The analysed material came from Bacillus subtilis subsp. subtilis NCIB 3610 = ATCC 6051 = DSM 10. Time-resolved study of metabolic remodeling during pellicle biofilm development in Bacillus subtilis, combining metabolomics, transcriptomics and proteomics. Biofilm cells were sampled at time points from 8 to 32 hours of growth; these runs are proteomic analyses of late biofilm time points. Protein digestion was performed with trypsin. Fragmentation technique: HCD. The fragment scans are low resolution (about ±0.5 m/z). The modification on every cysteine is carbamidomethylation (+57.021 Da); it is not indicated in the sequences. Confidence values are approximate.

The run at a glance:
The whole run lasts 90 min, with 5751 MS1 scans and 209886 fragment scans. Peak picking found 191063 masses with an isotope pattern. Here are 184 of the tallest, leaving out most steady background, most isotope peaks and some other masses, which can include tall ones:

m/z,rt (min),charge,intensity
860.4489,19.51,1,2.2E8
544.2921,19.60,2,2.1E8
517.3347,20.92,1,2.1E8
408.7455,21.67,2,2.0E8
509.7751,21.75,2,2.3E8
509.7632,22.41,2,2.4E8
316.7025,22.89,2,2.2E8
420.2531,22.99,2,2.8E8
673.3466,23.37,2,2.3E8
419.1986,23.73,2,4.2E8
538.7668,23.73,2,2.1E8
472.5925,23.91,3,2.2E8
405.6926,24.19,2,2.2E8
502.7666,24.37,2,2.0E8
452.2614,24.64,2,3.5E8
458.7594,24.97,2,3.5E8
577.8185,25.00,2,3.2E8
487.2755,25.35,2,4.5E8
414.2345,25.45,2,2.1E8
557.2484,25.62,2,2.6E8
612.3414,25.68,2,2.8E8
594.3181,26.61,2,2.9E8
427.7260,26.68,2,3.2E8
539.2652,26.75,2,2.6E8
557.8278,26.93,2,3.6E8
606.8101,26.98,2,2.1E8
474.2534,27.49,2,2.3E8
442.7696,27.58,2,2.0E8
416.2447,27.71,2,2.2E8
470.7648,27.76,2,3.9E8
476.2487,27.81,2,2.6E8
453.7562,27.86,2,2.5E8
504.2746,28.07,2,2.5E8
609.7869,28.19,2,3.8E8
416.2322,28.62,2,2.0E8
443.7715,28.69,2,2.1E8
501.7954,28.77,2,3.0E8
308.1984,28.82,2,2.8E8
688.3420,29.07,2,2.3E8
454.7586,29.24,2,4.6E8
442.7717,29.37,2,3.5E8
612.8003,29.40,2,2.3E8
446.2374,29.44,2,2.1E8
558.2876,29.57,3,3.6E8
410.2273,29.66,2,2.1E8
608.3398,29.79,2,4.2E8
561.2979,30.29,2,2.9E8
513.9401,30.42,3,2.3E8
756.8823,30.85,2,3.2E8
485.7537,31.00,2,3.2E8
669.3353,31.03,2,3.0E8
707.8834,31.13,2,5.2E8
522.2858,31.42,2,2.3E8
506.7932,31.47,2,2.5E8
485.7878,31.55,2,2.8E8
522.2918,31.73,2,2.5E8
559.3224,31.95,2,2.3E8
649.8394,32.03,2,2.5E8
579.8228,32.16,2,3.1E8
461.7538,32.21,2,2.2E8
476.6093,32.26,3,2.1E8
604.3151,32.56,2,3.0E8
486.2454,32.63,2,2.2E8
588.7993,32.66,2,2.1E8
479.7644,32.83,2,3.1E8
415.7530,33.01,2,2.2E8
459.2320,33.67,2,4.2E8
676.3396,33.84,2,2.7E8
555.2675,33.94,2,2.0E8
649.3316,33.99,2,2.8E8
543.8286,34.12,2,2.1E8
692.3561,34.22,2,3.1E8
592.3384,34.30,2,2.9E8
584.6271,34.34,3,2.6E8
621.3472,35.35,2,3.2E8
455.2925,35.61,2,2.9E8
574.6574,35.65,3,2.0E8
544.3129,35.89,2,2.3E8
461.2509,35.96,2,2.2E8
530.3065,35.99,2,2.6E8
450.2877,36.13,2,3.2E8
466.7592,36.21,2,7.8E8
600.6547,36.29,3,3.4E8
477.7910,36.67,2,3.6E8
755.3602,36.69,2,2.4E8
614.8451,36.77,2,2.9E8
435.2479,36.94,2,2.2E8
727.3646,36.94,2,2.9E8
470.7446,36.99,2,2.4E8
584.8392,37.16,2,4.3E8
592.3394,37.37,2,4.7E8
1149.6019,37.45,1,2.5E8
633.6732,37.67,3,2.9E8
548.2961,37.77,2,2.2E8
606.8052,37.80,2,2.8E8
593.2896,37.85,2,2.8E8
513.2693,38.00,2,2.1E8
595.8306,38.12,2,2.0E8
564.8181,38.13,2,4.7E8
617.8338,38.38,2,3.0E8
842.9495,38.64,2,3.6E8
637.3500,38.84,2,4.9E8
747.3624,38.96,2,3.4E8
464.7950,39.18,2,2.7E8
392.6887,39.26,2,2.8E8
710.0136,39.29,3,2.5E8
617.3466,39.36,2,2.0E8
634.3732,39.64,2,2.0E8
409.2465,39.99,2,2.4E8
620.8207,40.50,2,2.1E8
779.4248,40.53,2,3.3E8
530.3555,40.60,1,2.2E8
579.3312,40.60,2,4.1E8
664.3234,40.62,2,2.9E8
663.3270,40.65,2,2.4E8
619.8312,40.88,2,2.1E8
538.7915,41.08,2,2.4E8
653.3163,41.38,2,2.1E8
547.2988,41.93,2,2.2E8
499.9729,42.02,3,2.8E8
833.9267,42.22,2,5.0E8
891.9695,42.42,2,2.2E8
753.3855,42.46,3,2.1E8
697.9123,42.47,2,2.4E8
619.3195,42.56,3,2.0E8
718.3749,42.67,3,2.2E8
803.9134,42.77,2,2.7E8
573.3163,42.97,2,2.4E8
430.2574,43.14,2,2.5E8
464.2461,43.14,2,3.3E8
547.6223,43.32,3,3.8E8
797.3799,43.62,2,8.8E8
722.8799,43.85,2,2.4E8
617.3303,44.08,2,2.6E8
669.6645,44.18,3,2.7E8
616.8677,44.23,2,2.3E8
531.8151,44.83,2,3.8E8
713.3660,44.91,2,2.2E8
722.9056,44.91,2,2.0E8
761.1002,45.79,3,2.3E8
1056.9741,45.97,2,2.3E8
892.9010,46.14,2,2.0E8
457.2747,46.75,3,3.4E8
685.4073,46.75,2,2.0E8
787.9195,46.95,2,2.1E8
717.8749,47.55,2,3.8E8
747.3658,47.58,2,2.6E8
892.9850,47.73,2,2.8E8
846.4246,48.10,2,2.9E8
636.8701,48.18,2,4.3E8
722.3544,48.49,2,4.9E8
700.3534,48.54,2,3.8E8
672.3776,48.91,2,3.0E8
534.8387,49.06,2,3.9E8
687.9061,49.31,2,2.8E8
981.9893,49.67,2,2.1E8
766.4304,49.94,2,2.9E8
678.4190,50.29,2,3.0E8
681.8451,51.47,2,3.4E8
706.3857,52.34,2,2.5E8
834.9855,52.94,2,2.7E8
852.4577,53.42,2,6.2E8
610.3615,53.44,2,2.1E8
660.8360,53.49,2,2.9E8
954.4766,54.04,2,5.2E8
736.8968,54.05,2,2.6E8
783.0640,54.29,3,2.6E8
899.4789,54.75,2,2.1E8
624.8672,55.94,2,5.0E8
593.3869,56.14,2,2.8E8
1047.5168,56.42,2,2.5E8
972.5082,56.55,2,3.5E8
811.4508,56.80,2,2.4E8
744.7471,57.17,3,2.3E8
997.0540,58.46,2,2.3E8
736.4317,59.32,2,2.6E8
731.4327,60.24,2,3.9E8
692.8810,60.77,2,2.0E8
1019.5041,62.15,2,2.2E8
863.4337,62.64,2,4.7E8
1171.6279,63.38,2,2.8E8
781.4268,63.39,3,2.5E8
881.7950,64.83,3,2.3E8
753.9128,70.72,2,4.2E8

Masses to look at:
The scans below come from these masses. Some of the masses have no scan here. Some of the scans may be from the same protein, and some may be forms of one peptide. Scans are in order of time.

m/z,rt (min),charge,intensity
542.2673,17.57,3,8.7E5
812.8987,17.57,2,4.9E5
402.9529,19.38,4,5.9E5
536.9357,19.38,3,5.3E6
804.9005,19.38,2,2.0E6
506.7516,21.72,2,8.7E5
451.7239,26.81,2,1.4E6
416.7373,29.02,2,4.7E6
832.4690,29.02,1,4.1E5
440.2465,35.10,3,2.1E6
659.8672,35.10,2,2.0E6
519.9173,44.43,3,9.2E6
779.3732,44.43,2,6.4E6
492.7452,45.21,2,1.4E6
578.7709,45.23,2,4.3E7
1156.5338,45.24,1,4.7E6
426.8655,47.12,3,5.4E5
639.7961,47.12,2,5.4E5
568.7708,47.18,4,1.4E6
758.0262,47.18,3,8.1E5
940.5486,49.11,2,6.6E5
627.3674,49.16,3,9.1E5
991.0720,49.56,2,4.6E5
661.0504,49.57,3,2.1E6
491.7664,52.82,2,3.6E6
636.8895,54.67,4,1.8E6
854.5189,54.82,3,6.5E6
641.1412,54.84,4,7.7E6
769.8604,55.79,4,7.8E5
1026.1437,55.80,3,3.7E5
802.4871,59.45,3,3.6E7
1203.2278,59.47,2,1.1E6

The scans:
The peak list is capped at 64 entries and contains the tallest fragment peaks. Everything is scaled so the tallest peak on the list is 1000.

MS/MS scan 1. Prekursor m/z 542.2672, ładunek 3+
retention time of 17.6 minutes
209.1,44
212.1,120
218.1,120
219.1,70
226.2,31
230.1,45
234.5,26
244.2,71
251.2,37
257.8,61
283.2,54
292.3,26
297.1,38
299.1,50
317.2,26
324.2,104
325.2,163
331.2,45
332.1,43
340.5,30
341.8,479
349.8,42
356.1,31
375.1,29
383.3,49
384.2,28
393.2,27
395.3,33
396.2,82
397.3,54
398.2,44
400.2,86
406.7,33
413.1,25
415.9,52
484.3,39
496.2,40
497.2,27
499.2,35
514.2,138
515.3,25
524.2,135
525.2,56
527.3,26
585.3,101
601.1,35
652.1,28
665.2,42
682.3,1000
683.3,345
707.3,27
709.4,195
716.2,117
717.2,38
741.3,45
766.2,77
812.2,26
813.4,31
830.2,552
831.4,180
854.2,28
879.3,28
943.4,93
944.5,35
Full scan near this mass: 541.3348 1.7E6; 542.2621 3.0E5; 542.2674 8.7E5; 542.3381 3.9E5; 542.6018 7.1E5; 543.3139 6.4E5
Peptide: HAM[+15.9949]GTSDNIPANPKR, 99%
Protein: Probable siderophore-binding lipoprotein YfiY (yfiY, O31567)
Interpreted peaks:
b2+	209.1
y6++	341.8
b3+	356.1
y3+	400.2
b4+	413.1
y4+	514.2
y4+ M+1	515.3
y5+	585.3
b6+	601.1
y6+	682.3
y6+ M+1	683.3
b7+	716.2
b7+ M+1	717.2
b8-H2O+	812.2
b8+	830.2
b8+ M+1	831.4
b9+	943.4
b9+ M+1	944.5

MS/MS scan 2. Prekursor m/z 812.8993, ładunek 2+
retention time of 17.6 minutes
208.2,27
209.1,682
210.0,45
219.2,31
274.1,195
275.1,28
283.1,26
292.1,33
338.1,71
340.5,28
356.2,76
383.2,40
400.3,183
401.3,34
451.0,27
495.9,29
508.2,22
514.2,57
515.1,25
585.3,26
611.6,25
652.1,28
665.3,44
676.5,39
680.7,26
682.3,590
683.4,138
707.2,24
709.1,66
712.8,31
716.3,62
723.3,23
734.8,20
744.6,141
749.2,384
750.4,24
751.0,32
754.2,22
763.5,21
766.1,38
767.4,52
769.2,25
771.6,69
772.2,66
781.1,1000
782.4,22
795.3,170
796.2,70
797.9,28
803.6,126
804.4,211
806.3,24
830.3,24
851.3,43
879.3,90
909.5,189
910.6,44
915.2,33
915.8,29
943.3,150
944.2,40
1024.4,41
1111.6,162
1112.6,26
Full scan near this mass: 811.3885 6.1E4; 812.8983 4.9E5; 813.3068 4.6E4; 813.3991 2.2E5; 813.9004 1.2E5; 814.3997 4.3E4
The same neutral mass as scan 1, at another charge and at about the same time. Shared peaks include that scan's b2+, b3+, b7+, b8+, b9+, y3+, y5+ and y6+.
Peptide: HAM[+15.9949]GTSDNIPANPKR, 99%
Protein: Probable siderophore-binding lipoprotein YfiY (yfiY, O31567)
Interpreted peaks:
b2+	209.1
b3-H2O+	338.1
b3+	356.2
y3-NH3+	383.2
y3+	400.3
y3+ M+1	401.3
y5+	585.3
y6+	682.3
y6+ M+1	683.4
b7+	716.3
y14++	744.6
y7+	795.3
y7+ M+1	796.2
p-H2O++	803.6
b8+	830.3
y8+	909.5
y8+ M+1	910.6
b9+	943.3
b9+ M+1	944.2
y10+	1111.6
y10+ M+1	1112.6

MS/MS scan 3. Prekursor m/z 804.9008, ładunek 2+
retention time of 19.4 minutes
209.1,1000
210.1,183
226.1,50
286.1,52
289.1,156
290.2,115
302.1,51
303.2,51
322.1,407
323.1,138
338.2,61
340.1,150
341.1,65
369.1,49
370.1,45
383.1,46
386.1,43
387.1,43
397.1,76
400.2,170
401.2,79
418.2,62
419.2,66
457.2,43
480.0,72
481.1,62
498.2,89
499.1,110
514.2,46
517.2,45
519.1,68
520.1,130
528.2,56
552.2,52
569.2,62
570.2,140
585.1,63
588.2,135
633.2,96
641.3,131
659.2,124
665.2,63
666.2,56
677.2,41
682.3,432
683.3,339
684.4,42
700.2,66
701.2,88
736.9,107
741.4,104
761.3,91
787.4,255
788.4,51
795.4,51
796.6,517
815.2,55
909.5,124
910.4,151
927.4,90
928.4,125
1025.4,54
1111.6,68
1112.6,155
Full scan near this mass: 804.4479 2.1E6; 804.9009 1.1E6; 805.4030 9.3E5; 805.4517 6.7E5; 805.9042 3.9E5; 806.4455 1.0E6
Compared with scan 1, this peptide measures about 15.99 Da lighter. Shared peaks include scan 1's b2+, y3+, y4+ and y6+. Moved by the same mass: that scan's b3+ to 340.1, b4+ to 397.1, b6+ to 585.1, b7+ to 700.2, b9+ to 927.4.
Peptide: HAMGTSDNIPANPKR, 99%
Protein: Probable siderophore-binding lipoprotein YfiY (yfiY, O31567)
Interpreted peaks:
b2+	209.1
y2-NH3+	286.1
b3-H2O+	322.1
b3+	340.1
a4+	369.1
b4+	397.1
y3+	400.2
b5+	498.2
y4+	514.2
b6+	585.1
y6+	682.3
b7+	700.2
y7+	795.4
y8+	909.5
b9-NH3+	910.4
b9+	927.4
y10+	1111.6

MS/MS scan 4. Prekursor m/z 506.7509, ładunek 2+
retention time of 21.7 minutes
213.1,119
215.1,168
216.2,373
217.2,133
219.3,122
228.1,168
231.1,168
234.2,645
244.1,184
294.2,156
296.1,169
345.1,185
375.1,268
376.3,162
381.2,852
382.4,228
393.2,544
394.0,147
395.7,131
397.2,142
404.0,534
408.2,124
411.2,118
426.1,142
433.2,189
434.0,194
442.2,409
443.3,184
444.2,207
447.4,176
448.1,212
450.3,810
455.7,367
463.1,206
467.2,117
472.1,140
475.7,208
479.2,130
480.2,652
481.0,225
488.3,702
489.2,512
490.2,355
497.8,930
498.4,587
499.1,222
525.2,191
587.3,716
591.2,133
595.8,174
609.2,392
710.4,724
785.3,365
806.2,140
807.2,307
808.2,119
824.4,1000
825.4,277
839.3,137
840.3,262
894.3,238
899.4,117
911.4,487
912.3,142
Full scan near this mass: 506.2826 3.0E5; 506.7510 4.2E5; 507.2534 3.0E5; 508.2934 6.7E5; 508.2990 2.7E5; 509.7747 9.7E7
Peptide: TSNTEVFSK, 99%
Protein: Putative toxin YopC (yopC, O31935)
Interpreted peaks:
y2+	234.2
y3+	381.2
b4+	404.0
y4+	480.2
y4+ M+1	481.0
p-H2O++	497.8
y5+	609.2
y6+	710.4
y7+	824.4
y7+ M+1	825.4
y8-NH3+	894.3
y8+	911.4
y8+ M+1	912.3

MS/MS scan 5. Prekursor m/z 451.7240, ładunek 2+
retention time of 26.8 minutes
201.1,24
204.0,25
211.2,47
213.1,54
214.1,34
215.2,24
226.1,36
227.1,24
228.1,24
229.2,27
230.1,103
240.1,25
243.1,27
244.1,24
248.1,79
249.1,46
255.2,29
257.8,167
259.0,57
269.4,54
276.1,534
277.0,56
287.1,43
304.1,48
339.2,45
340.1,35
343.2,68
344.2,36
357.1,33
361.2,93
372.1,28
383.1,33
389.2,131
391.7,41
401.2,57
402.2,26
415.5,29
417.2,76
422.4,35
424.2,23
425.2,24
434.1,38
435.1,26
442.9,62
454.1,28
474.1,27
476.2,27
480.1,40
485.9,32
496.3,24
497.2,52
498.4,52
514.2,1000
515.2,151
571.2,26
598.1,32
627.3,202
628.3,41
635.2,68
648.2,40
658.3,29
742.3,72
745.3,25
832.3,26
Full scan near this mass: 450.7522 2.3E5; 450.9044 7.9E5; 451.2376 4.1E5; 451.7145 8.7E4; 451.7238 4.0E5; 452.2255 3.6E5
Peptide: CDIPIER, 99%
Protein: Putative toxin YopC (yopC, O31935)
Interpreted peaks:
y4++	257.8
b2+	276.1
y2-NH3+	287.1
y2+	304.1
a3+	361.2
b3+	389.2
y3+	417.2
y4-H2O+	496.3
y4-NH3+	497.2
y4+	514.2
y4+ M+1	515.2
y5+	627.3
y5+ M+1	628.3
y6+	742.3

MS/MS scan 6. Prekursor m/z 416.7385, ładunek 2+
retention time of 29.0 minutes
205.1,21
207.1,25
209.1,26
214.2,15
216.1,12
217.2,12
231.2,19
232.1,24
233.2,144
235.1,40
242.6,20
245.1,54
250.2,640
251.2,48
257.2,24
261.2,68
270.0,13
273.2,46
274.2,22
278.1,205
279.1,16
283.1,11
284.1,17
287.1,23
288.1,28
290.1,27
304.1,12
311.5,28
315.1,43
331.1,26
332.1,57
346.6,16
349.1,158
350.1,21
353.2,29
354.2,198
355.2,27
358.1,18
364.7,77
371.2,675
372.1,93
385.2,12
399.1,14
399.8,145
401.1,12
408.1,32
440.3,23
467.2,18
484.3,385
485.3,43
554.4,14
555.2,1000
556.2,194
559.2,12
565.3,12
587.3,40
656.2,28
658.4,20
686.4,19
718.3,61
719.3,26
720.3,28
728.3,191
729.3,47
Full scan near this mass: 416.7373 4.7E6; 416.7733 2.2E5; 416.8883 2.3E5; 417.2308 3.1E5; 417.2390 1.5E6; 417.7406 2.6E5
Peptide: NYAIPVR, 99%
Protein: Putative toxin YopC (yopC, O31935)
Interpreted peaks:
a2+	250.2
y2-NH3+	257.2
b2-NH3+	261.2
y2+	274.2
b2+	278.1
b3-H2O+	331.1
b3-NH3+	332.1
b3+	349.1
b3+ M+1	350.1
y3-H2O+	353.2
y3-NH3+	354.2
y3-NH3+ M+1	355.2
y3+	371.2
y3+ M+1	372.1
y4+	484.3
y4+ M+1	485.3
y5+	555.2
y5+ M+1	556.2
b6+	658.4
y6+	718.3
y6+ M+1	719.3

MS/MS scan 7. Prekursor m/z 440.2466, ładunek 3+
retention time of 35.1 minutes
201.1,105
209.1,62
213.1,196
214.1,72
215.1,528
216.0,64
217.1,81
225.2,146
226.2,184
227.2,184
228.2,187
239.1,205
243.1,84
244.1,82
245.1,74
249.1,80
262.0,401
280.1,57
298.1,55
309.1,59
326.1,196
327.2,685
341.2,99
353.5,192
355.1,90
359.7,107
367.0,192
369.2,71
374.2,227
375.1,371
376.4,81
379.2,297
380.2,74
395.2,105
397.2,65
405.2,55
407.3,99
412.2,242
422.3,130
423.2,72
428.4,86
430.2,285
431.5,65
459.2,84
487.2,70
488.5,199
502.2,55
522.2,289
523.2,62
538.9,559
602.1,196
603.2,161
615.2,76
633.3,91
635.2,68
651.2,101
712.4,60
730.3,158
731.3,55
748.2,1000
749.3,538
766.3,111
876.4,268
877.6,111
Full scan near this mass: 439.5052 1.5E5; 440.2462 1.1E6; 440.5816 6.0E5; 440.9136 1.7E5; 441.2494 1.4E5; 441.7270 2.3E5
Peptide: ELTVKPEFIDK, 99%
Protein: Putative toxin YopC (yopC, O31935)
Interpreted peaks:
a2+	215.1
b2+	243.1
y2+	262.0
y3+	375.1
y8++	488.5
y4+	522.2
y4+ M+1	523.2
y9++	538.9
y5-H2O+	633.3
y5+	651.2
y6+	748.2
y6+ M+1	749.3
y7+	876.4
y7+ M+1	877.6

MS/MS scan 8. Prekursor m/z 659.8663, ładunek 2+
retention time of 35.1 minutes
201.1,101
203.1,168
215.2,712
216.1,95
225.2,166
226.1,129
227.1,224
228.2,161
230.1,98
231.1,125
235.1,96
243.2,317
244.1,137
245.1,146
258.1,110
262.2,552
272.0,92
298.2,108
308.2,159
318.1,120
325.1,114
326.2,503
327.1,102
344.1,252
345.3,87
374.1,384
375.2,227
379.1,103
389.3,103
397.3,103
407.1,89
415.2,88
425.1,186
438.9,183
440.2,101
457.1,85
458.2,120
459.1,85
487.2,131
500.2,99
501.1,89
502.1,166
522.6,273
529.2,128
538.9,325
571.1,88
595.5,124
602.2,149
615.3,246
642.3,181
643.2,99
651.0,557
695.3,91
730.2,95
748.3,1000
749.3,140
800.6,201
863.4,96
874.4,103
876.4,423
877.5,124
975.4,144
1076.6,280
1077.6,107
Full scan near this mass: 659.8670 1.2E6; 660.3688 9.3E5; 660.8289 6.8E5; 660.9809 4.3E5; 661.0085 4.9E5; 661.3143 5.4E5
The same neutral mass as scan 7, at another charge and at about the same time. Shared peaks include scan 7's b2+, y2+, y6+, y7+ and y9++.
Peptide: ELTVKPEFIDK, 99%
Protein: Putative toxin YopC (yopC, O31935)
Interpreted peaks:
a2+	215.2
b2-H2O+	225.2
b2+	243.2
y2-NH3+	245.1
y2+	262.2
b3-H2O+ or y5++	326.2
b3+	344.1
a4+	415.2
b4-H2O+	425.1
y7++	438.9
y9++	538.9
b5+	571.1
y10++	595.5
p-H2O++	651.0
y6+	748.3
y6+ M+1	749.3
y7+	876.4
y7+ M+1	877.5
y8+	975.4
y9+	1076.6
y9+ M+1	1077.6

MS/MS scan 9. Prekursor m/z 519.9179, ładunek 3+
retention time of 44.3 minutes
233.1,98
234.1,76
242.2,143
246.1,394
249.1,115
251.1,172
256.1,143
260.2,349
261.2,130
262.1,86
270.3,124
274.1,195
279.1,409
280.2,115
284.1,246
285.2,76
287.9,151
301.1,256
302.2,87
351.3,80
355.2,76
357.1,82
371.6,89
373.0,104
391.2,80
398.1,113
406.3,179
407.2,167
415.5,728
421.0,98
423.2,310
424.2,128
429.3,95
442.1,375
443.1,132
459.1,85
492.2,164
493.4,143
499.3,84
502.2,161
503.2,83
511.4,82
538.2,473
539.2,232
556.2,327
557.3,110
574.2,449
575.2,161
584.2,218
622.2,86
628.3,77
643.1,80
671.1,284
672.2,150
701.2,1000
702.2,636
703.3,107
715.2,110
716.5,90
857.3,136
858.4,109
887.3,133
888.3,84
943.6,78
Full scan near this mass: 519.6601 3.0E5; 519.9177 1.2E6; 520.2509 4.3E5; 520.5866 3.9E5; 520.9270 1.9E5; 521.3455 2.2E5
Peptide: SWKGDPWYDYLK, 99%
Protein: Probable siderophore-binding lipoprotein YfiY (yfiY, O31567)
Interpreted peaks:
a2+	246.1
y2+	260.2
b2+	274.1
y5++	351.3
y3+	423.2
b7++	429.3
b4-NH3+	442.1
b4-NH3+ M+1	443.1
b4+	459.1
y4+	538.2
b5-H2O+	556.2
b5-H2O+ M+1	557.3
b5+	574.2
b5+ M+1	575.2
b6+	671.1
b6+ M+1	672.2
y5+	701.2
b7+	857.3
y6+	887.3
y6+ M+1	888.3

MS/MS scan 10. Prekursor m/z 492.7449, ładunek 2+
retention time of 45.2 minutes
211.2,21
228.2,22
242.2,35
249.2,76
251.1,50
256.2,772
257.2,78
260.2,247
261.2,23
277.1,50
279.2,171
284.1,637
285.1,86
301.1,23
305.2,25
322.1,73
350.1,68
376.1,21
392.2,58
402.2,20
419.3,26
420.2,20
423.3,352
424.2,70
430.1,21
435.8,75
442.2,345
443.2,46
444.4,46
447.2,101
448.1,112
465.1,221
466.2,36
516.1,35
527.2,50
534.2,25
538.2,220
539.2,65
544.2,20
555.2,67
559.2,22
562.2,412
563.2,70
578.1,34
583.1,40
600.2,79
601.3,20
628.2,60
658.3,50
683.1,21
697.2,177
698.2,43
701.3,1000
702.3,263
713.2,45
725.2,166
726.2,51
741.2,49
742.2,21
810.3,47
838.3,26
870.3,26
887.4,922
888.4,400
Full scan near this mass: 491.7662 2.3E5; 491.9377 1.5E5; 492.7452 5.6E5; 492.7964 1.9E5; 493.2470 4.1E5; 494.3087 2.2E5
Compared with scan 9, the neutral mass is about 573.26 Da lighter. Recurring here: that scan's y2+, y3+, y4+, y5+ and y6+. Shifted by that mass: scan 9's b7+ to 284.1 (b2+ here).
Peptide: PWYDYLK, 99%
Protein: Probable siderophore-binding lipoprotein YfiY (yfiY, O31567)
Interpreted peaks:
a2+	256.2
y2+	260.2
b2+	284.1
y3+	423.3
y3+ M+1	424.2
b3+	447.2
a4+	534.2
y4+	538.2
y4+ M+1	539.2
b4-H2O+	544.2
b4+	562.2
b4+ M+1	563.2
a5+	697.2
y5+	701.3
y5+ M+1	702.3
b5+	725.2
b5+ M+1	726.2
a6+	810.3
b6+	838.3
y6-NH3+	870.3
y6+	887.4
y6+ M+1	888.4

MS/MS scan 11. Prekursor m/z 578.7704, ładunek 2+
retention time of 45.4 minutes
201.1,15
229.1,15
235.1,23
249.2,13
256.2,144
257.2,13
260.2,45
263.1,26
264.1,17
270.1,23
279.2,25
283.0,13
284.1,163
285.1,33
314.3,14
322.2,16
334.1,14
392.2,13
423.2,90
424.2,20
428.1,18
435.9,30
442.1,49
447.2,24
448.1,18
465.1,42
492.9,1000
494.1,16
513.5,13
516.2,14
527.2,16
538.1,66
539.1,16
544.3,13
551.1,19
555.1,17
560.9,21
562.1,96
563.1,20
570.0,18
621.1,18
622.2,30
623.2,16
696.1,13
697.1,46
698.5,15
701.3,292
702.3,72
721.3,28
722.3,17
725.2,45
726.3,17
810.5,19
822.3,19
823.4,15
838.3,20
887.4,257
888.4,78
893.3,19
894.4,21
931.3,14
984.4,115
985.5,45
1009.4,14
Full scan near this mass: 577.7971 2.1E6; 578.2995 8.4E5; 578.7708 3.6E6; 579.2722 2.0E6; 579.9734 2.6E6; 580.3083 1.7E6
Against scan 10, this peptide measures about 172.05 Da heavier. The two peak together, so the shorter may have broken off the longer in the ion source. The peaks in common include scan 10's y2+, y3+, y4+, y5+ and y6+.
Peptide: GDPWYDYLK, 99%
Protein: Probable siderophore-binding lipoprotein YfiY (yfiY, O31567)
Interpreted peaks:
y2+	260.2
b3+	270.1
y3+	423.2
y3+ M+1	424.2
y7++	492.9
y4+	538.1
y4+ M+1	539.1
y5+	701.3
y5+ M+1	702.3
y6+	887.4
y6+ M+1	888.4
y7+	984.4
y7+ M+1	985.5

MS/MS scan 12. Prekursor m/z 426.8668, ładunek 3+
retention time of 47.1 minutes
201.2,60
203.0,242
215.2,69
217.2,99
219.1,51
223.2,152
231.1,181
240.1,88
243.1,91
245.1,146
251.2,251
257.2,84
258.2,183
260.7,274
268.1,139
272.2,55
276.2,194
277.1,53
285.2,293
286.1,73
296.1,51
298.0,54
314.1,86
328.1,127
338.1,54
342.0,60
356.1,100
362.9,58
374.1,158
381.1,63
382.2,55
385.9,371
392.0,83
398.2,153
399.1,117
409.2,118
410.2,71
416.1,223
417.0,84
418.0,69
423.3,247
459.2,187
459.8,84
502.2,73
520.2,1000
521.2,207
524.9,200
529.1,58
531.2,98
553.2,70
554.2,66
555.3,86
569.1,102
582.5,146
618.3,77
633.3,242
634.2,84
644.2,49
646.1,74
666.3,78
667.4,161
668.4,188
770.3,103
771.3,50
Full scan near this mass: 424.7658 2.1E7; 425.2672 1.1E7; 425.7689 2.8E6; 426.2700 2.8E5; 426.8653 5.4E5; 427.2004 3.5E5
Peptide: DDMFHIPFEK, 99%
Protein: Putative toxin YopC (yopC, O31935)
Interpreted peaks:
a2+	203.0
b2+	231.1
y2-H2O+	258.2
y4++	260.7
y2+	276.2
y6++	385.9
y3+	423.3
y7++	459.2
y4+	520.2
y4+ M+1	521.2
y8++	524.9
y9++	582.5
y5+	633.3
y5+ M+1	634.2
y6+	770.3
y6+ M+1	771.3

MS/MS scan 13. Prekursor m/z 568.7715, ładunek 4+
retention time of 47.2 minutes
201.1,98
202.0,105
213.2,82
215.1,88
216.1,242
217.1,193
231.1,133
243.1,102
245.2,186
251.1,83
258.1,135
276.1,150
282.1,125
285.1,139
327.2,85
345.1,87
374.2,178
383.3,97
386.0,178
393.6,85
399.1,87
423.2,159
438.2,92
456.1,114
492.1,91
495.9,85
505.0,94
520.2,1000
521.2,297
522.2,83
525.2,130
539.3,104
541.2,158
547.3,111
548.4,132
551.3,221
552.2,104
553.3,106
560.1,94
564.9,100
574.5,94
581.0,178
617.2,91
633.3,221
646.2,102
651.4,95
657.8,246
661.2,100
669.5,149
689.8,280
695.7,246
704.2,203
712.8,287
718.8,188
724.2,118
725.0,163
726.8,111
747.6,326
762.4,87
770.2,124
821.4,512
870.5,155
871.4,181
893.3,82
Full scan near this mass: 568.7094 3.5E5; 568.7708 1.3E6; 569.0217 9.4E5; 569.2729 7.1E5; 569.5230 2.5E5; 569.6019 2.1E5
Against scan 12, this peptide measures about 993.48 Da heavier. The peaks in common include that scan's y2+, y3+, y4+, y5+ and y6+.
Peptide: TSNTEVFSKDDMFHIPFEK, 99%
Protein: Putative toxin YopC (yopC, O31935)
Interpreted peaks:
y2+	276.1
b3-H2O+	285.1
y3+	423.2
y4+	520.2
y4+ M+1	521.2
y5+	633.3
y12++	747.6
y6+	770.2
y14++	870.5

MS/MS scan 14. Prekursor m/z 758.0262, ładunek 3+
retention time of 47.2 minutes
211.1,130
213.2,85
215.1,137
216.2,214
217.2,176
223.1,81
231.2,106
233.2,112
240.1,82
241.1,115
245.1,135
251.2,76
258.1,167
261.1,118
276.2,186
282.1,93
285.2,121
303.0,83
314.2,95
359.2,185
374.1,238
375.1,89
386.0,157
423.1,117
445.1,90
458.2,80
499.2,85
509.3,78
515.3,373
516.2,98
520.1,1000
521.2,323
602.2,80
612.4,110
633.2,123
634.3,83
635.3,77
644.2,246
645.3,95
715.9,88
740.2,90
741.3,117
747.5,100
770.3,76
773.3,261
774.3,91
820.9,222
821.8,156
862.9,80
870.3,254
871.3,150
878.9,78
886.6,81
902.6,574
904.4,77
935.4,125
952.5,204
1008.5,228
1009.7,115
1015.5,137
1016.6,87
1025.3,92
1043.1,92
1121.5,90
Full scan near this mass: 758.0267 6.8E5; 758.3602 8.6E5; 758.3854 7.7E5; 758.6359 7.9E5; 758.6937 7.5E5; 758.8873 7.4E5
The same neutral mass as scan 13, in a different charge state and at about the same time. The peaks in common include that scan's y2+, y3+, y4+, y5+, y6+, y12++ and y14++.
Peptide: TSNTEVFSKDDMFHIPFEK, 99%
Protein: Putative toxin YopC (yopC, O31935)
Interpreted peaks:
y2+	276.2
b3+	303.0
b4-H2O+ or y6++	386.0
y3+	423.1
b5-H2O+	515.3
b5-H2O+ M+1	516.2
y4+	520.1
y4+ M+1	521.2
y5+	633.2
y12++	747.5
y6+	770.3
y13++	820.9
y14++	870.3

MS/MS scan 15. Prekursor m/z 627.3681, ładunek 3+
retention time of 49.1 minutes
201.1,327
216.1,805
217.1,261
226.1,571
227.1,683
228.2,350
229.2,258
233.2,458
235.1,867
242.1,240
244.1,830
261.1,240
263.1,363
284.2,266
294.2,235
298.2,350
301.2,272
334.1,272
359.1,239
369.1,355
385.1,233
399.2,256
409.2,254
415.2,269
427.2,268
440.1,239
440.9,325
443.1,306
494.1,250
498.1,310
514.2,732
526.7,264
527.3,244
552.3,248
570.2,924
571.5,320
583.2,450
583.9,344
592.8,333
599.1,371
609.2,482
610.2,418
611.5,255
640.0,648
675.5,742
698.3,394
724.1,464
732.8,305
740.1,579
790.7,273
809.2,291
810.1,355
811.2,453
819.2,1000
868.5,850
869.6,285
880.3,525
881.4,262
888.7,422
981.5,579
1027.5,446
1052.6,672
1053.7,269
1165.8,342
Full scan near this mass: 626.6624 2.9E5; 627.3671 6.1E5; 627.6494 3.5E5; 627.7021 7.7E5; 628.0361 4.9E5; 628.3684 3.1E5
Peptide: NEGTEALLALGIKPVGAVK, 99%
Protein: Probable siderophore-binding lipoprotein YfiY (yfiY, O31567)
Interpreted peaks:
a2+	216.1
b2+	244.1
b4-NH3+	385.1
y13+++	427.2
y11++ or b11-H2O++	526.7
y6-H2O+	552.3
y6+	570.2
y12++ or b12-H2O++	583.2
y13++	640.0
y14++	675.5
y7+	698.3
y15++	740.1
y16++	790.7
y17++	819.2
y9+	868.5
y9+ M+1	869.6
y10+	981.5
y11+	1052.6
y11+ M+1	1053.7
y12+	1165.8

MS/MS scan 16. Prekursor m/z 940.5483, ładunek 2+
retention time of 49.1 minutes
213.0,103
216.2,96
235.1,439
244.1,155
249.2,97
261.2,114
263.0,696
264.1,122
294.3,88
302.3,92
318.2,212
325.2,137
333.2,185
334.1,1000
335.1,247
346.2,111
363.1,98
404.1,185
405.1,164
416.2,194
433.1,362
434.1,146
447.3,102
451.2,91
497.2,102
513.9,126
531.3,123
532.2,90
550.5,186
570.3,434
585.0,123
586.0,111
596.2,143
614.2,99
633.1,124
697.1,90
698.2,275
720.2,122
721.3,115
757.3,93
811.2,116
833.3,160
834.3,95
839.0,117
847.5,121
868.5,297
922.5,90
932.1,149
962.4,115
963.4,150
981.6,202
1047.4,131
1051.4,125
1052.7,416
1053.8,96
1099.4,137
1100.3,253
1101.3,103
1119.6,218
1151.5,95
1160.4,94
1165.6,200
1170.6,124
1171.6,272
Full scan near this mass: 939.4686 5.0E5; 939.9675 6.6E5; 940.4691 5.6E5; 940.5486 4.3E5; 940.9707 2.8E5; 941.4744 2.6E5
Same neutral mass as scan 15, in a different charge state and at about the same time. Recurring here: that scan's b2+, y6+, y9+, y10+, y11+ and y12+.
Peptide: NEGTEALLALGIKPVGAVK, 99%
Protein: Probable siderophore-binding lipoprotein YfiY (yfiY, O31567)
Interpreted peaks:
b2+	244.1
b5+	531.3
y6+	570.3
b7-NH3+	698.2
y9+	868.5
y10+	981.6
y11+	1052.7
y11+ M+1	1053.8
y12+	1165.6

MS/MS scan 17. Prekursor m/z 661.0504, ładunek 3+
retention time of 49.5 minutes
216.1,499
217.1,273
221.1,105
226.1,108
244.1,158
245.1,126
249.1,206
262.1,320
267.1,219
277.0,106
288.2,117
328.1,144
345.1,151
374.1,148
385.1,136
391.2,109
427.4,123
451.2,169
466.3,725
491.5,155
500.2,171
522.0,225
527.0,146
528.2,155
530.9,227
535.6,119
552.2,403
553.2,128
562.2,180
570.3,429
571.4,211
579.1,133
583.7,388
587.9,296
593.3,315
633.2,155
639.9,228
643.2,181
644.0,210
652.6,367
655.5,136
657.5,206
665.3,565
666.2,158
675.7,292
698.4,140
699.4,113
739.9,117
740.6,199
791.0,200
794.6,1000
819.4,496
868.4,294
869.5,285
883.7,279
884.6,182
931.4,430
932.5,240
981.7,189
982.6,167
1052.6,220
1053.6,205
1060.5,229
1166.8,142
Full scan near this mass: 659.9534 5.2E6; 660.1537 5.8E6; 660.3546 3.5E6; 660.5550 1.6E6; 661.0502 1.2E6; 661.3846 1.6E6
Against scan 15, this peptide measures about 101.05 Da heavier. The peaks in common include scan 15's y6+, y7+, y10+, y11+, y13++, y14++, y15++ and y17++. Shifted by that mass: scan 15's b2+ to 345.1 (b3+ here).
Peptide: TNEGTEALLALGIKPVGAVK, 99%
Protein: Probable siderophore-binding lipoprotein YfiY (yfiY, O31567)
Interpreted peaks:
b2+	216.1
b3-NH3+ or y10+++	328.1
b3+	345.1
y4+	374.1
b4-NH3+	385.1
y10++	491.5
y11++	527.0
y6-H2O+	552.2
y6-H2O+ M+1	553.2
y6+	570.3
y6+ M+1	571.4
y12++	583.7
y13++	639.9
y14++	675.7
y7+	698.4
y15++	739.9
y17++	819.4
y9+ or b18++	868.4
y18++	883.7
y10+	981.7
y11+	1052.6

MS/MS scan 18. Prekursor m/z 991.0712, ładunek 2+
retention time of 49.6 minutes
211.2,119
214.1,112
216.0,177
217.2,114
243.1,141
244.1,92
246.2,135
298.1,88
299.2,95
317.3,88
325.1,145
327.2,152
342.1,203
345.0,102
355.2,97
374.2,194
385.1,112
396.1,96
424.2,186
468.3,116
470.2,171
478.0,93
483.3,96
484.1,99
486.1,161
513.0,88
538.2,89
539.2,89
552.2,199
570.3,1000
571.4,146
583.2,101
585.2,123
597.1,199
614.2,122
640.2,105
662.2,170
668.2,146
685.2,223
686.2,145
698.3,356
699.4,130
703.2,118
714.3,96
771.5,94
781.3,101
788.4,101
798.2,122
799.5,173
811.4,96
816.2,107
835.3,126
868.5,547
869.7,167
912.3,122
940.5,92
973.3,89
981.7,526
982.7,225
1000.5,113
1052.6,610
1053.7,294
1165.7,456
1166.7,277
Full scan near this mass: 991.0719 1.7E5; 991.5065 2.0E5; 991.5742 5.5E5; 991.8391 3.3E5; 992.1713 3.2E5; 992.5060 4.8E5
Same neutral mass as scan 17, at another charge and at about the same time. Shared peaks include scan 17's b2+, b3+, y4+, y6+, y7+, y10+ and y11+.
Peptide: TNEGTEALLALGIKPVGAVK, 99%
Protein: Probable siderophore-binding lipoprotein YfiY (yfiY, O31567)
Interpreted peaks:
b2+	216.0
y2+	246.2
y3-H2O+	299.2
y3+	317.3
b3-H2O+	327.2
b3+	345.0
y4+	374.2
b4-NH3+	385.1
b5-NH3+	486.1
y6+	570.3
y6+ M+1	571.4
b6-H2O+	614.2
b7-H2O+	685.2
y7+	698.3
y7+ M+1	699.4
b7+	703.2
a8+	788.4
y8+	811.4
b8+	816.2
y9+	868.5
b9-NH3+	912.3
y19++	940.5
y10+	981.7
y10+ M+1	982.7
b10+	1000.5
y11+	1052.6
y11+ M+1	1053.7
y12+	1165.7
y12+ M+1	1166.7

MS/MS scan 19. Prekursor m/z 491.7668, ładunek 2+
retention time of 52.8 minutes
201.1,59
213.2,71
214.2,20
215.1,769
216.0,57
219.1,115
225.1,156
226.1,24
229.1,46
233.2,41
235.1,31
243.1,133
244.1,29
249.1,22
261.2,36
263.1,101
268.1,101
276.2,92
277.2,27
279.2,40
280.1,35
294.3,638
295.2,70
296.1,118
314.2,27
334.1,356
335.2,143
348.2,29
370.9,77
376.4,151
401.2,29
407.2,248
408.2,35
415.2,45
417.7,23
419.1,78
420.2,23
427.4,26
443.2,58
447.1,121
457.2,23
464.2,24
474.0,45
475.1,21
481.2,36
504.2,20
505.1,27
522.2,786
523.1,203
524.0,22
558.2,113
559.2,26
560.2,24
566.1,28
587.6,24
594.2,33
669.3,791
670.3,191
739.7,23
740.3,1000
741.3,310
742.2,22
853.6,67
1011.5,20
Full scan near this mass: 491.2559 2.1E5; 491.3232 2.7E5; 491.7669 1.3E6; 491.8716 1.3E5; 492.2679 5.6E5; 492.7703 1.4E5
Peptide: ELAFDIFK, 99%
Protein: Putative toxin YopC (yopC, O31935)
Interpreted peaks:
a2+	215.1
b2-H2O+	225.1
b2+	243.1
y2-H2O+	276.2
y2+	294.3
b3-H2O+	296.1
b3+	314.2
y3+	407.2
y3+ M+1	408.2
b4-H2O+	443.2
y4-H2O+	504.2
y4+	522.2
y4+ M+1	523.1
b5-H2O+	558.2
b5-H2O+ M+1	559.2
y5+	669.3
y5+ M+1	670.3
y6+	740.3
y6+ M+1	741.3

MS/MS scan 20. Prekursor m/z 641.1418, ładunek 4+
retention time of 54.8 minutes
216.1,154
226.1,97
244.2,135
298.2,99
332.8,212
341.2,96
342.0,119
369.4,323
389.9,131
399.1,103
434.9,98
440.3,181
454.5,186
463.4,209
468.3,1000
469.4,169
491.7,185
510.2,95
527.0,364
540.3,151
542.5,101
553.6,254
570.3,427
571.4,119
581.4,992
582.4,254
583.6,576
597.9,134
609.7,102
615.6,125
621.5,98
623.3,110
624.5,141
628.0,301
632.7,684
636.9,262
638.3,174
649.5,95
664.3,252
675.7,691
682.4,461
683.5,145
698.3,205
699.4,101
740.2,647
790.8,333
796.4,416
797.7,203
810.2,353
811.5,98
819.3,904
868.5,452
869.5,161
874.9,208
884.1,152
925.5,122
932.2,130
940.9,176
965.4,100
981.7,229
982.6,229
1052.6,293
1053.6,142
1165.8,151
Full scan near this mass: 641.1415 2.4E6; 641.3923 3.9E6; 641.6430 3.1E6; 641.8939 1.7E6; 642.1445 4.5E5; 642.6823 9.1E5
Compared with scan 17, the neutral mass is about 580.41 Da heavier. Shared peaks include that scan's y7+, y10+, y11+, y11++, y12++, y14++, y15++ and y17++. Shifted by that mass: scan 17's b2+ to 796.4 (b7+ here), b3+ to 925.5 (b8+ here).
Peptide: RIVVLTNEGTEALLALGIKPVGAVK, 99%
Protein: Probable siderophore-binding lipoprotein YfiY (yfiY, O31567)
Interpreted peaks:
a3+	341.2
b6++	342.0
b3+	369.4
y9++	434.9
a4+	440.3
b8++	463.4
b4+	468.3
b4+ M+1	469.4
b9++ or y10++	491.7
y11++	527.0
b10++	542.5
y6+	570.3
y6+ M+1	571.4
b5+	581.4
b5+ M+1	582.4
y12++	583.6
p-H2O++++	636.9
b6-H2O+	664.3
y14++	675.7
b6+	682.4
b6+ M+1	683.5
y7+	698.3
y7+ M+1	699.4
y15++	740.2
b15++ or y16++	790.8
b7+	796.4
y8+	811.5
y17++	819.3
y9+	868.5
y9+ M+1	869.5
b8+	925.5
y19++	940.9
y10+	981.7
y11+	1052.6
y11+ M+1	1053.6
y12+	1165.8

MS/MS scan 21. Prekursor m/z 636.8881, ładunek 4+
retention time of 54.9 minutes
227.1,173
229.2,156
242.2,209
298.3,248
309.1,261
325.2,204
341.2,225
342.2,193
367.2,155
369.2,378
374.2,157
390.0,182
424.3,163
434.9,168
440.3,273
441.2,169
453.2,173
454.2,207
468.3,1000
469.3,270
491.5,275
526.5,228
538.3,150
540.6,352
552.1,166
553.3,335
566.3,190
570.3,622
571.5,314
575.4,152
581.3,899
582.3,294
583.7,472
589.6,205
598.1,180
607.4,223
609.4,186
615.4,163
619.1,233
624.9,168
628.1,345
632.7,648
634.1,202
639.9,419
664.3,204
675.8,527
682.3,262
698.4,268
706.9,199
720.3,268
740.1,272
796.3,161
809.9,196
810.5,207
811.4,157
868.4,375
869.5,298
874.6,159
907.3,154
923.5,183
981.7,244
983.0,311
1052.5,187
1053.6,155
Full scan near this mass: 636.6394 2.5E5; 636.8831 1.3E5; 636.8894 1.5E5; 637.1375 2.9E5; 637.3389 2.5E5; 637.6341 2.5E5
Peptide: RIVVLTN[-17.0265]EGTEALLALGIKPVGAVK, 45%
Protein: Probable siderophore-binding lipoprotein YfiY (yfiY, O31567), if the peptide is right
Interpreted peaks:
a2+	242.2
a3+	341.2
b3+	369.2
y4+	374.2
y9++	434.9
a4+	440.3
b4+	468.3
b4+ M+1	469.3
y10++	491.5
y6-NH3+ or a5+	553.3
y6+	570.3
y6+ M+1	571.5
b5+	581.3
b5+ M+1	582.3
y12++	583.7
b12-H2O++	624.9
p-H2O++++	632.7
b12++	634.1
y13++	639.9
y14++	675.8
y7+	698.4
y15++	740.1
y9+	868.4
y10+	981.7
y20++	983.0
y11+	1052.5
y11+ M+1	1053.6

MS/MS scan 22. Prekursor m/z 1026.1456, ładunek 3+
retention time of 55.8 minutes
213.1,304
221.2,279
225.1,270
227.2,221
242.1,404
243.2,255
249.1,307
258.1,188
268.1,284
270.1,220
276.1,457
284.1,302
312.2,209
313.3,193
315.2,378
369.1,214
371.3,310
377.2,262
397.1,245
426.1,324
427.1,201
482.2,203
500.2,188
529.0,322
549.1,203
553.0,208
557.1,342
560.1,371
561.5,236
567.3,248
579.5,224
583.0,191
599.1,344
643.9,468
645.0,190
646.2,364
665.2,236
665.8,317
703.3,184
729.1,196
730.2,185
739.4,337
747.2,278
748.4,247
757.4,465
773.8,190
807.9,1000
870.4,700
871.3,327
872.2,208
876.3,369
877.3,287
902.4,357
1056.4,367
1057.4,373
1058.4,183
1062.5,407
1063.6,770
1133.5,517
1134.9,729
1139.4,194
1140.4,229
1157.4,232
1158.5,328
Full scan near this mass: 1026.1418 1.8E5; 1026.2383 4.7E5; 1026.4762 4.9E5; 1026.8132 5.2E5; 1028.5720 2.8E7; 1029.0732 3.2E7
Peptide: DSGHCSLLGETFQISDPVAWETFQSHK, 99%
Protein: Putative toxin YopC (yopC, O31935)
Interpreted peaks:
y2+	284.1
a4+	369.1
y3+	371.3
b4+	397.1
y4-NH3+	482.2
y14+++	549.1
b5+	557.1
y9++	567.3
b11++	579.5
y5+	646.2
y6+	747.2
b7+ or y13-H2O++	757.4
b14++	773.8
b8+	870.4
b8+ M+1	871.3
y7+	876.3
b10+	1056.4
y8+	1062.5
y9+	1133.5
b11-H2O+	1139.4
b11+	1157.4

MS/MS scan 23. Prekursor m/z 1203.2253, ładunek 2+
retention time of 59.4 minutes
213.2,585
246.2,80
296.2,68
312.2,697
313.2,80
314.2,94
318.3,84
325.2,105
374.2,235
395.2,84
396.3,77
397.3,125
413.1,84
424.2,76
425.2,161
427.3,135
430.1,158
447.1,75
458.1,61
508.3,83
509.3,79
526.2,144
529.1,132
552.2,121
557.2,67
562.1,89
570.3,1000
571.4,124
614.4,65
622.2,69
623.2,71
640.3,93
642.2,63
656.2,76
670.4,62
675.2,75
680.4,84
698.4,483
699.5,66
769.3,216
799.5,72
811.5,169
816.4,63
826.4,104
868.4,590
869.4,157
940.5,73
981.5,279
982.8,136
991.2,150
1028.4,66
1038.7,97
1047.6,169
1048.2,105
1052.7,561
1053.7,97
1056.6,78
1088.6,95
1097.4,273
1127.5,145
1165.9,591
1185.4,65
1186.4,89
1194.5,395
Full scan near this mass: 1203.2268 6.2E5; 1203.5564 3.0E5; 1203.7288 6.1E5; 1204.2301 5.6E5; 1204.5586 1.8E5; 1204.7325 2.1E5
Compared with scan 20, the neutral mass is about 156.10 Da lighter. The peaks in common include that scan's y6+, y7+, y8+, y9+, y10+, y11+, y12+ and y19++. Shifted by that mass: that scan's b3+ to 213.2 (b2+ here), b4+ to 312.2 (b3+ here), b5+ to 425.2 (b4+ here), b6+ to 526.2 (b5+ here), b7+ to 640.3 (b6+ here).
Peptide: IVVLTNEGTEALLALGIKPVGAVK, 99%
Protein: Probable siderophore-binding lipoprotein YfiY (yfiY, O31567)
Interpreted peaks:
b2+	213.2
y2+	246.2
b3+	312.2
y4+	374.2
a4+	397.3
b4+	425.2
b5-H2O+	508.3
b5+	526.2
y6-H2O+	552.2
y6+	570.3
y6+ M+1	571.4
b6-H2O+	622.2
b6-NH3+	623.2
b6+	640.3
y7-H2O+	680.4
y7+	698.4
y7+ M+1	699.5
b7+	769.3
y8+	811.5
b8+	826.4
y9+	868.4
y9+ M+1	869.4
y19++	940.5
y10+	981.5
y20++	991.2
a10+	1028.4
y21++	1047.6
y11+	1052.7
y11+ M+1	1053.7
b10+	1056.6
y22++	1097.4
b11+	1127.5
y12+	1165.9
p-H2O++	1194.5

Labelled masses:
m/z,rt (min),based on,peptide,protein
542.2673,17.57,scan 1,HAM[+15.9949]GTSDNIPANPKR,yfiY
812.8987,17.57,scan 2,HAM[+15.9949]GTSDNIPANPKR,yfiY
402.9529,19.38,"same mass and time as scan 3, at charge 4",HAMGTSDNIPANPKR,yfiY
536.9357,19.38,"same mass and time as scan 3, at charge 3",HAMGTSDNIPANPKR,yfiY
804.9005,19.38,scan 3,HAMGTSDNIPANPKR,yfiY
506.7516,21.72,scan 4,TSNTEVFSK,yopC
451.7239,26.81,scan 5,CDIPIER,yopC
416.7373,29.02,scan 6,NYAIPVR,yopC
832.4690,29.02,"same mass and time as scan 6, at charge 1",NYAIPVR,yopC
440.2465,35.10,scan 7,ELTVKPEFIDK,yopC
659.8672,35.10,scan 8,ELTVKPEFIDK,yopC
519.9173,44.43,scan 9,SWKGDPWYDYLK,yfiY
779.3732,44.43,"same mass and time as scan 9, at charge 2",SWKGDPWYDYLK,yfiY
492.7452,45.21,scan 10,PWYDYLK,yfiY
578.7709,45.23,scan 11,GDPWYDYLK,yfiY
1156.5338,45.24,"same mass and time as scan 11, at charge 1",GDPWYDYLK,yfiY
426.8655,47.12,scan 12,DDMFHIPFEK,yopC
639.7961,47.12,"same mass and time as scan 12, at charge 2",DDMFHIPFEK,yopC
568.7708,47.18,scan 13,TSNTEVFSKDDMFHIPFEK,yopC
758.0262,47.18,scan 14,TSNTEVFSKDDMFHIPFEK,yopC
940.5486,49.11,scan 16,NEGTEALLALGIKPVGAVK,yfiY
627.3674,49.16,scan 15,NEGTEALLALGIKPVGAVK,yfiY
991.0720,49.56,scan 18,TNEGTEALLALGIKPVGAVK,yfiY
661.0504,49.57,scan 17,TNEGTEALLALGIKPVGAVK,yfiY
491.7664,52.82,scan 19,ELAFDIFK,yopC
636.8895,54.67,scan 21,RIVVLTN[-17.0265]EGTEALLALGIKPVGAVK (only a guess),"yfiY, if the peptide is right"
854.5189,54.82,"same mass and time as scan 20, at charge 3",RIVVLTNEGTEALLALGIKPVGAVK,yfiY
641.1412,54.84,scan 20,RIVVLTNEGTEALLALGIKPVGAVK,yfiY
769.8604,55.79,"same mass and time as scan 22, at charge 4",DSGHCSLLGETFQISDPVAWETFQSHK,yopC
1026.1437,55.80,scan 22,DSGHCSLLGETFQISDPVAWETFQSHK,yopC
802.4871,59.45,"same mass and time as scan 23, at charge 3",IVVLTNEGTEALLALGIKPVGAVK,yfiY
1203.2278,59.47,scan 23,IVVLTNEGTEALLALGIKPVGAVK,yfiY

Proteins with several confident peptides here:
- Scans 1, 2, 3, 9, 10, 11, 15, 16, 17, 18, 20 and 23: 8 peptides of Probable siderophore-binding lipoprotein YfiY (yfiY, O31567). These scans cover residues 42-92 of its 325 residues. Scan 21 may belong here too.
- Scans 4, 5, 6, 7, 8, 12, 13, 14, 19 and 22: 8 peptides of Putative toxin YopC (yopC, O31935). These scans cover residues 26-44, 87-93, 192-210, 360-366 and 370-396 of its 442 residues.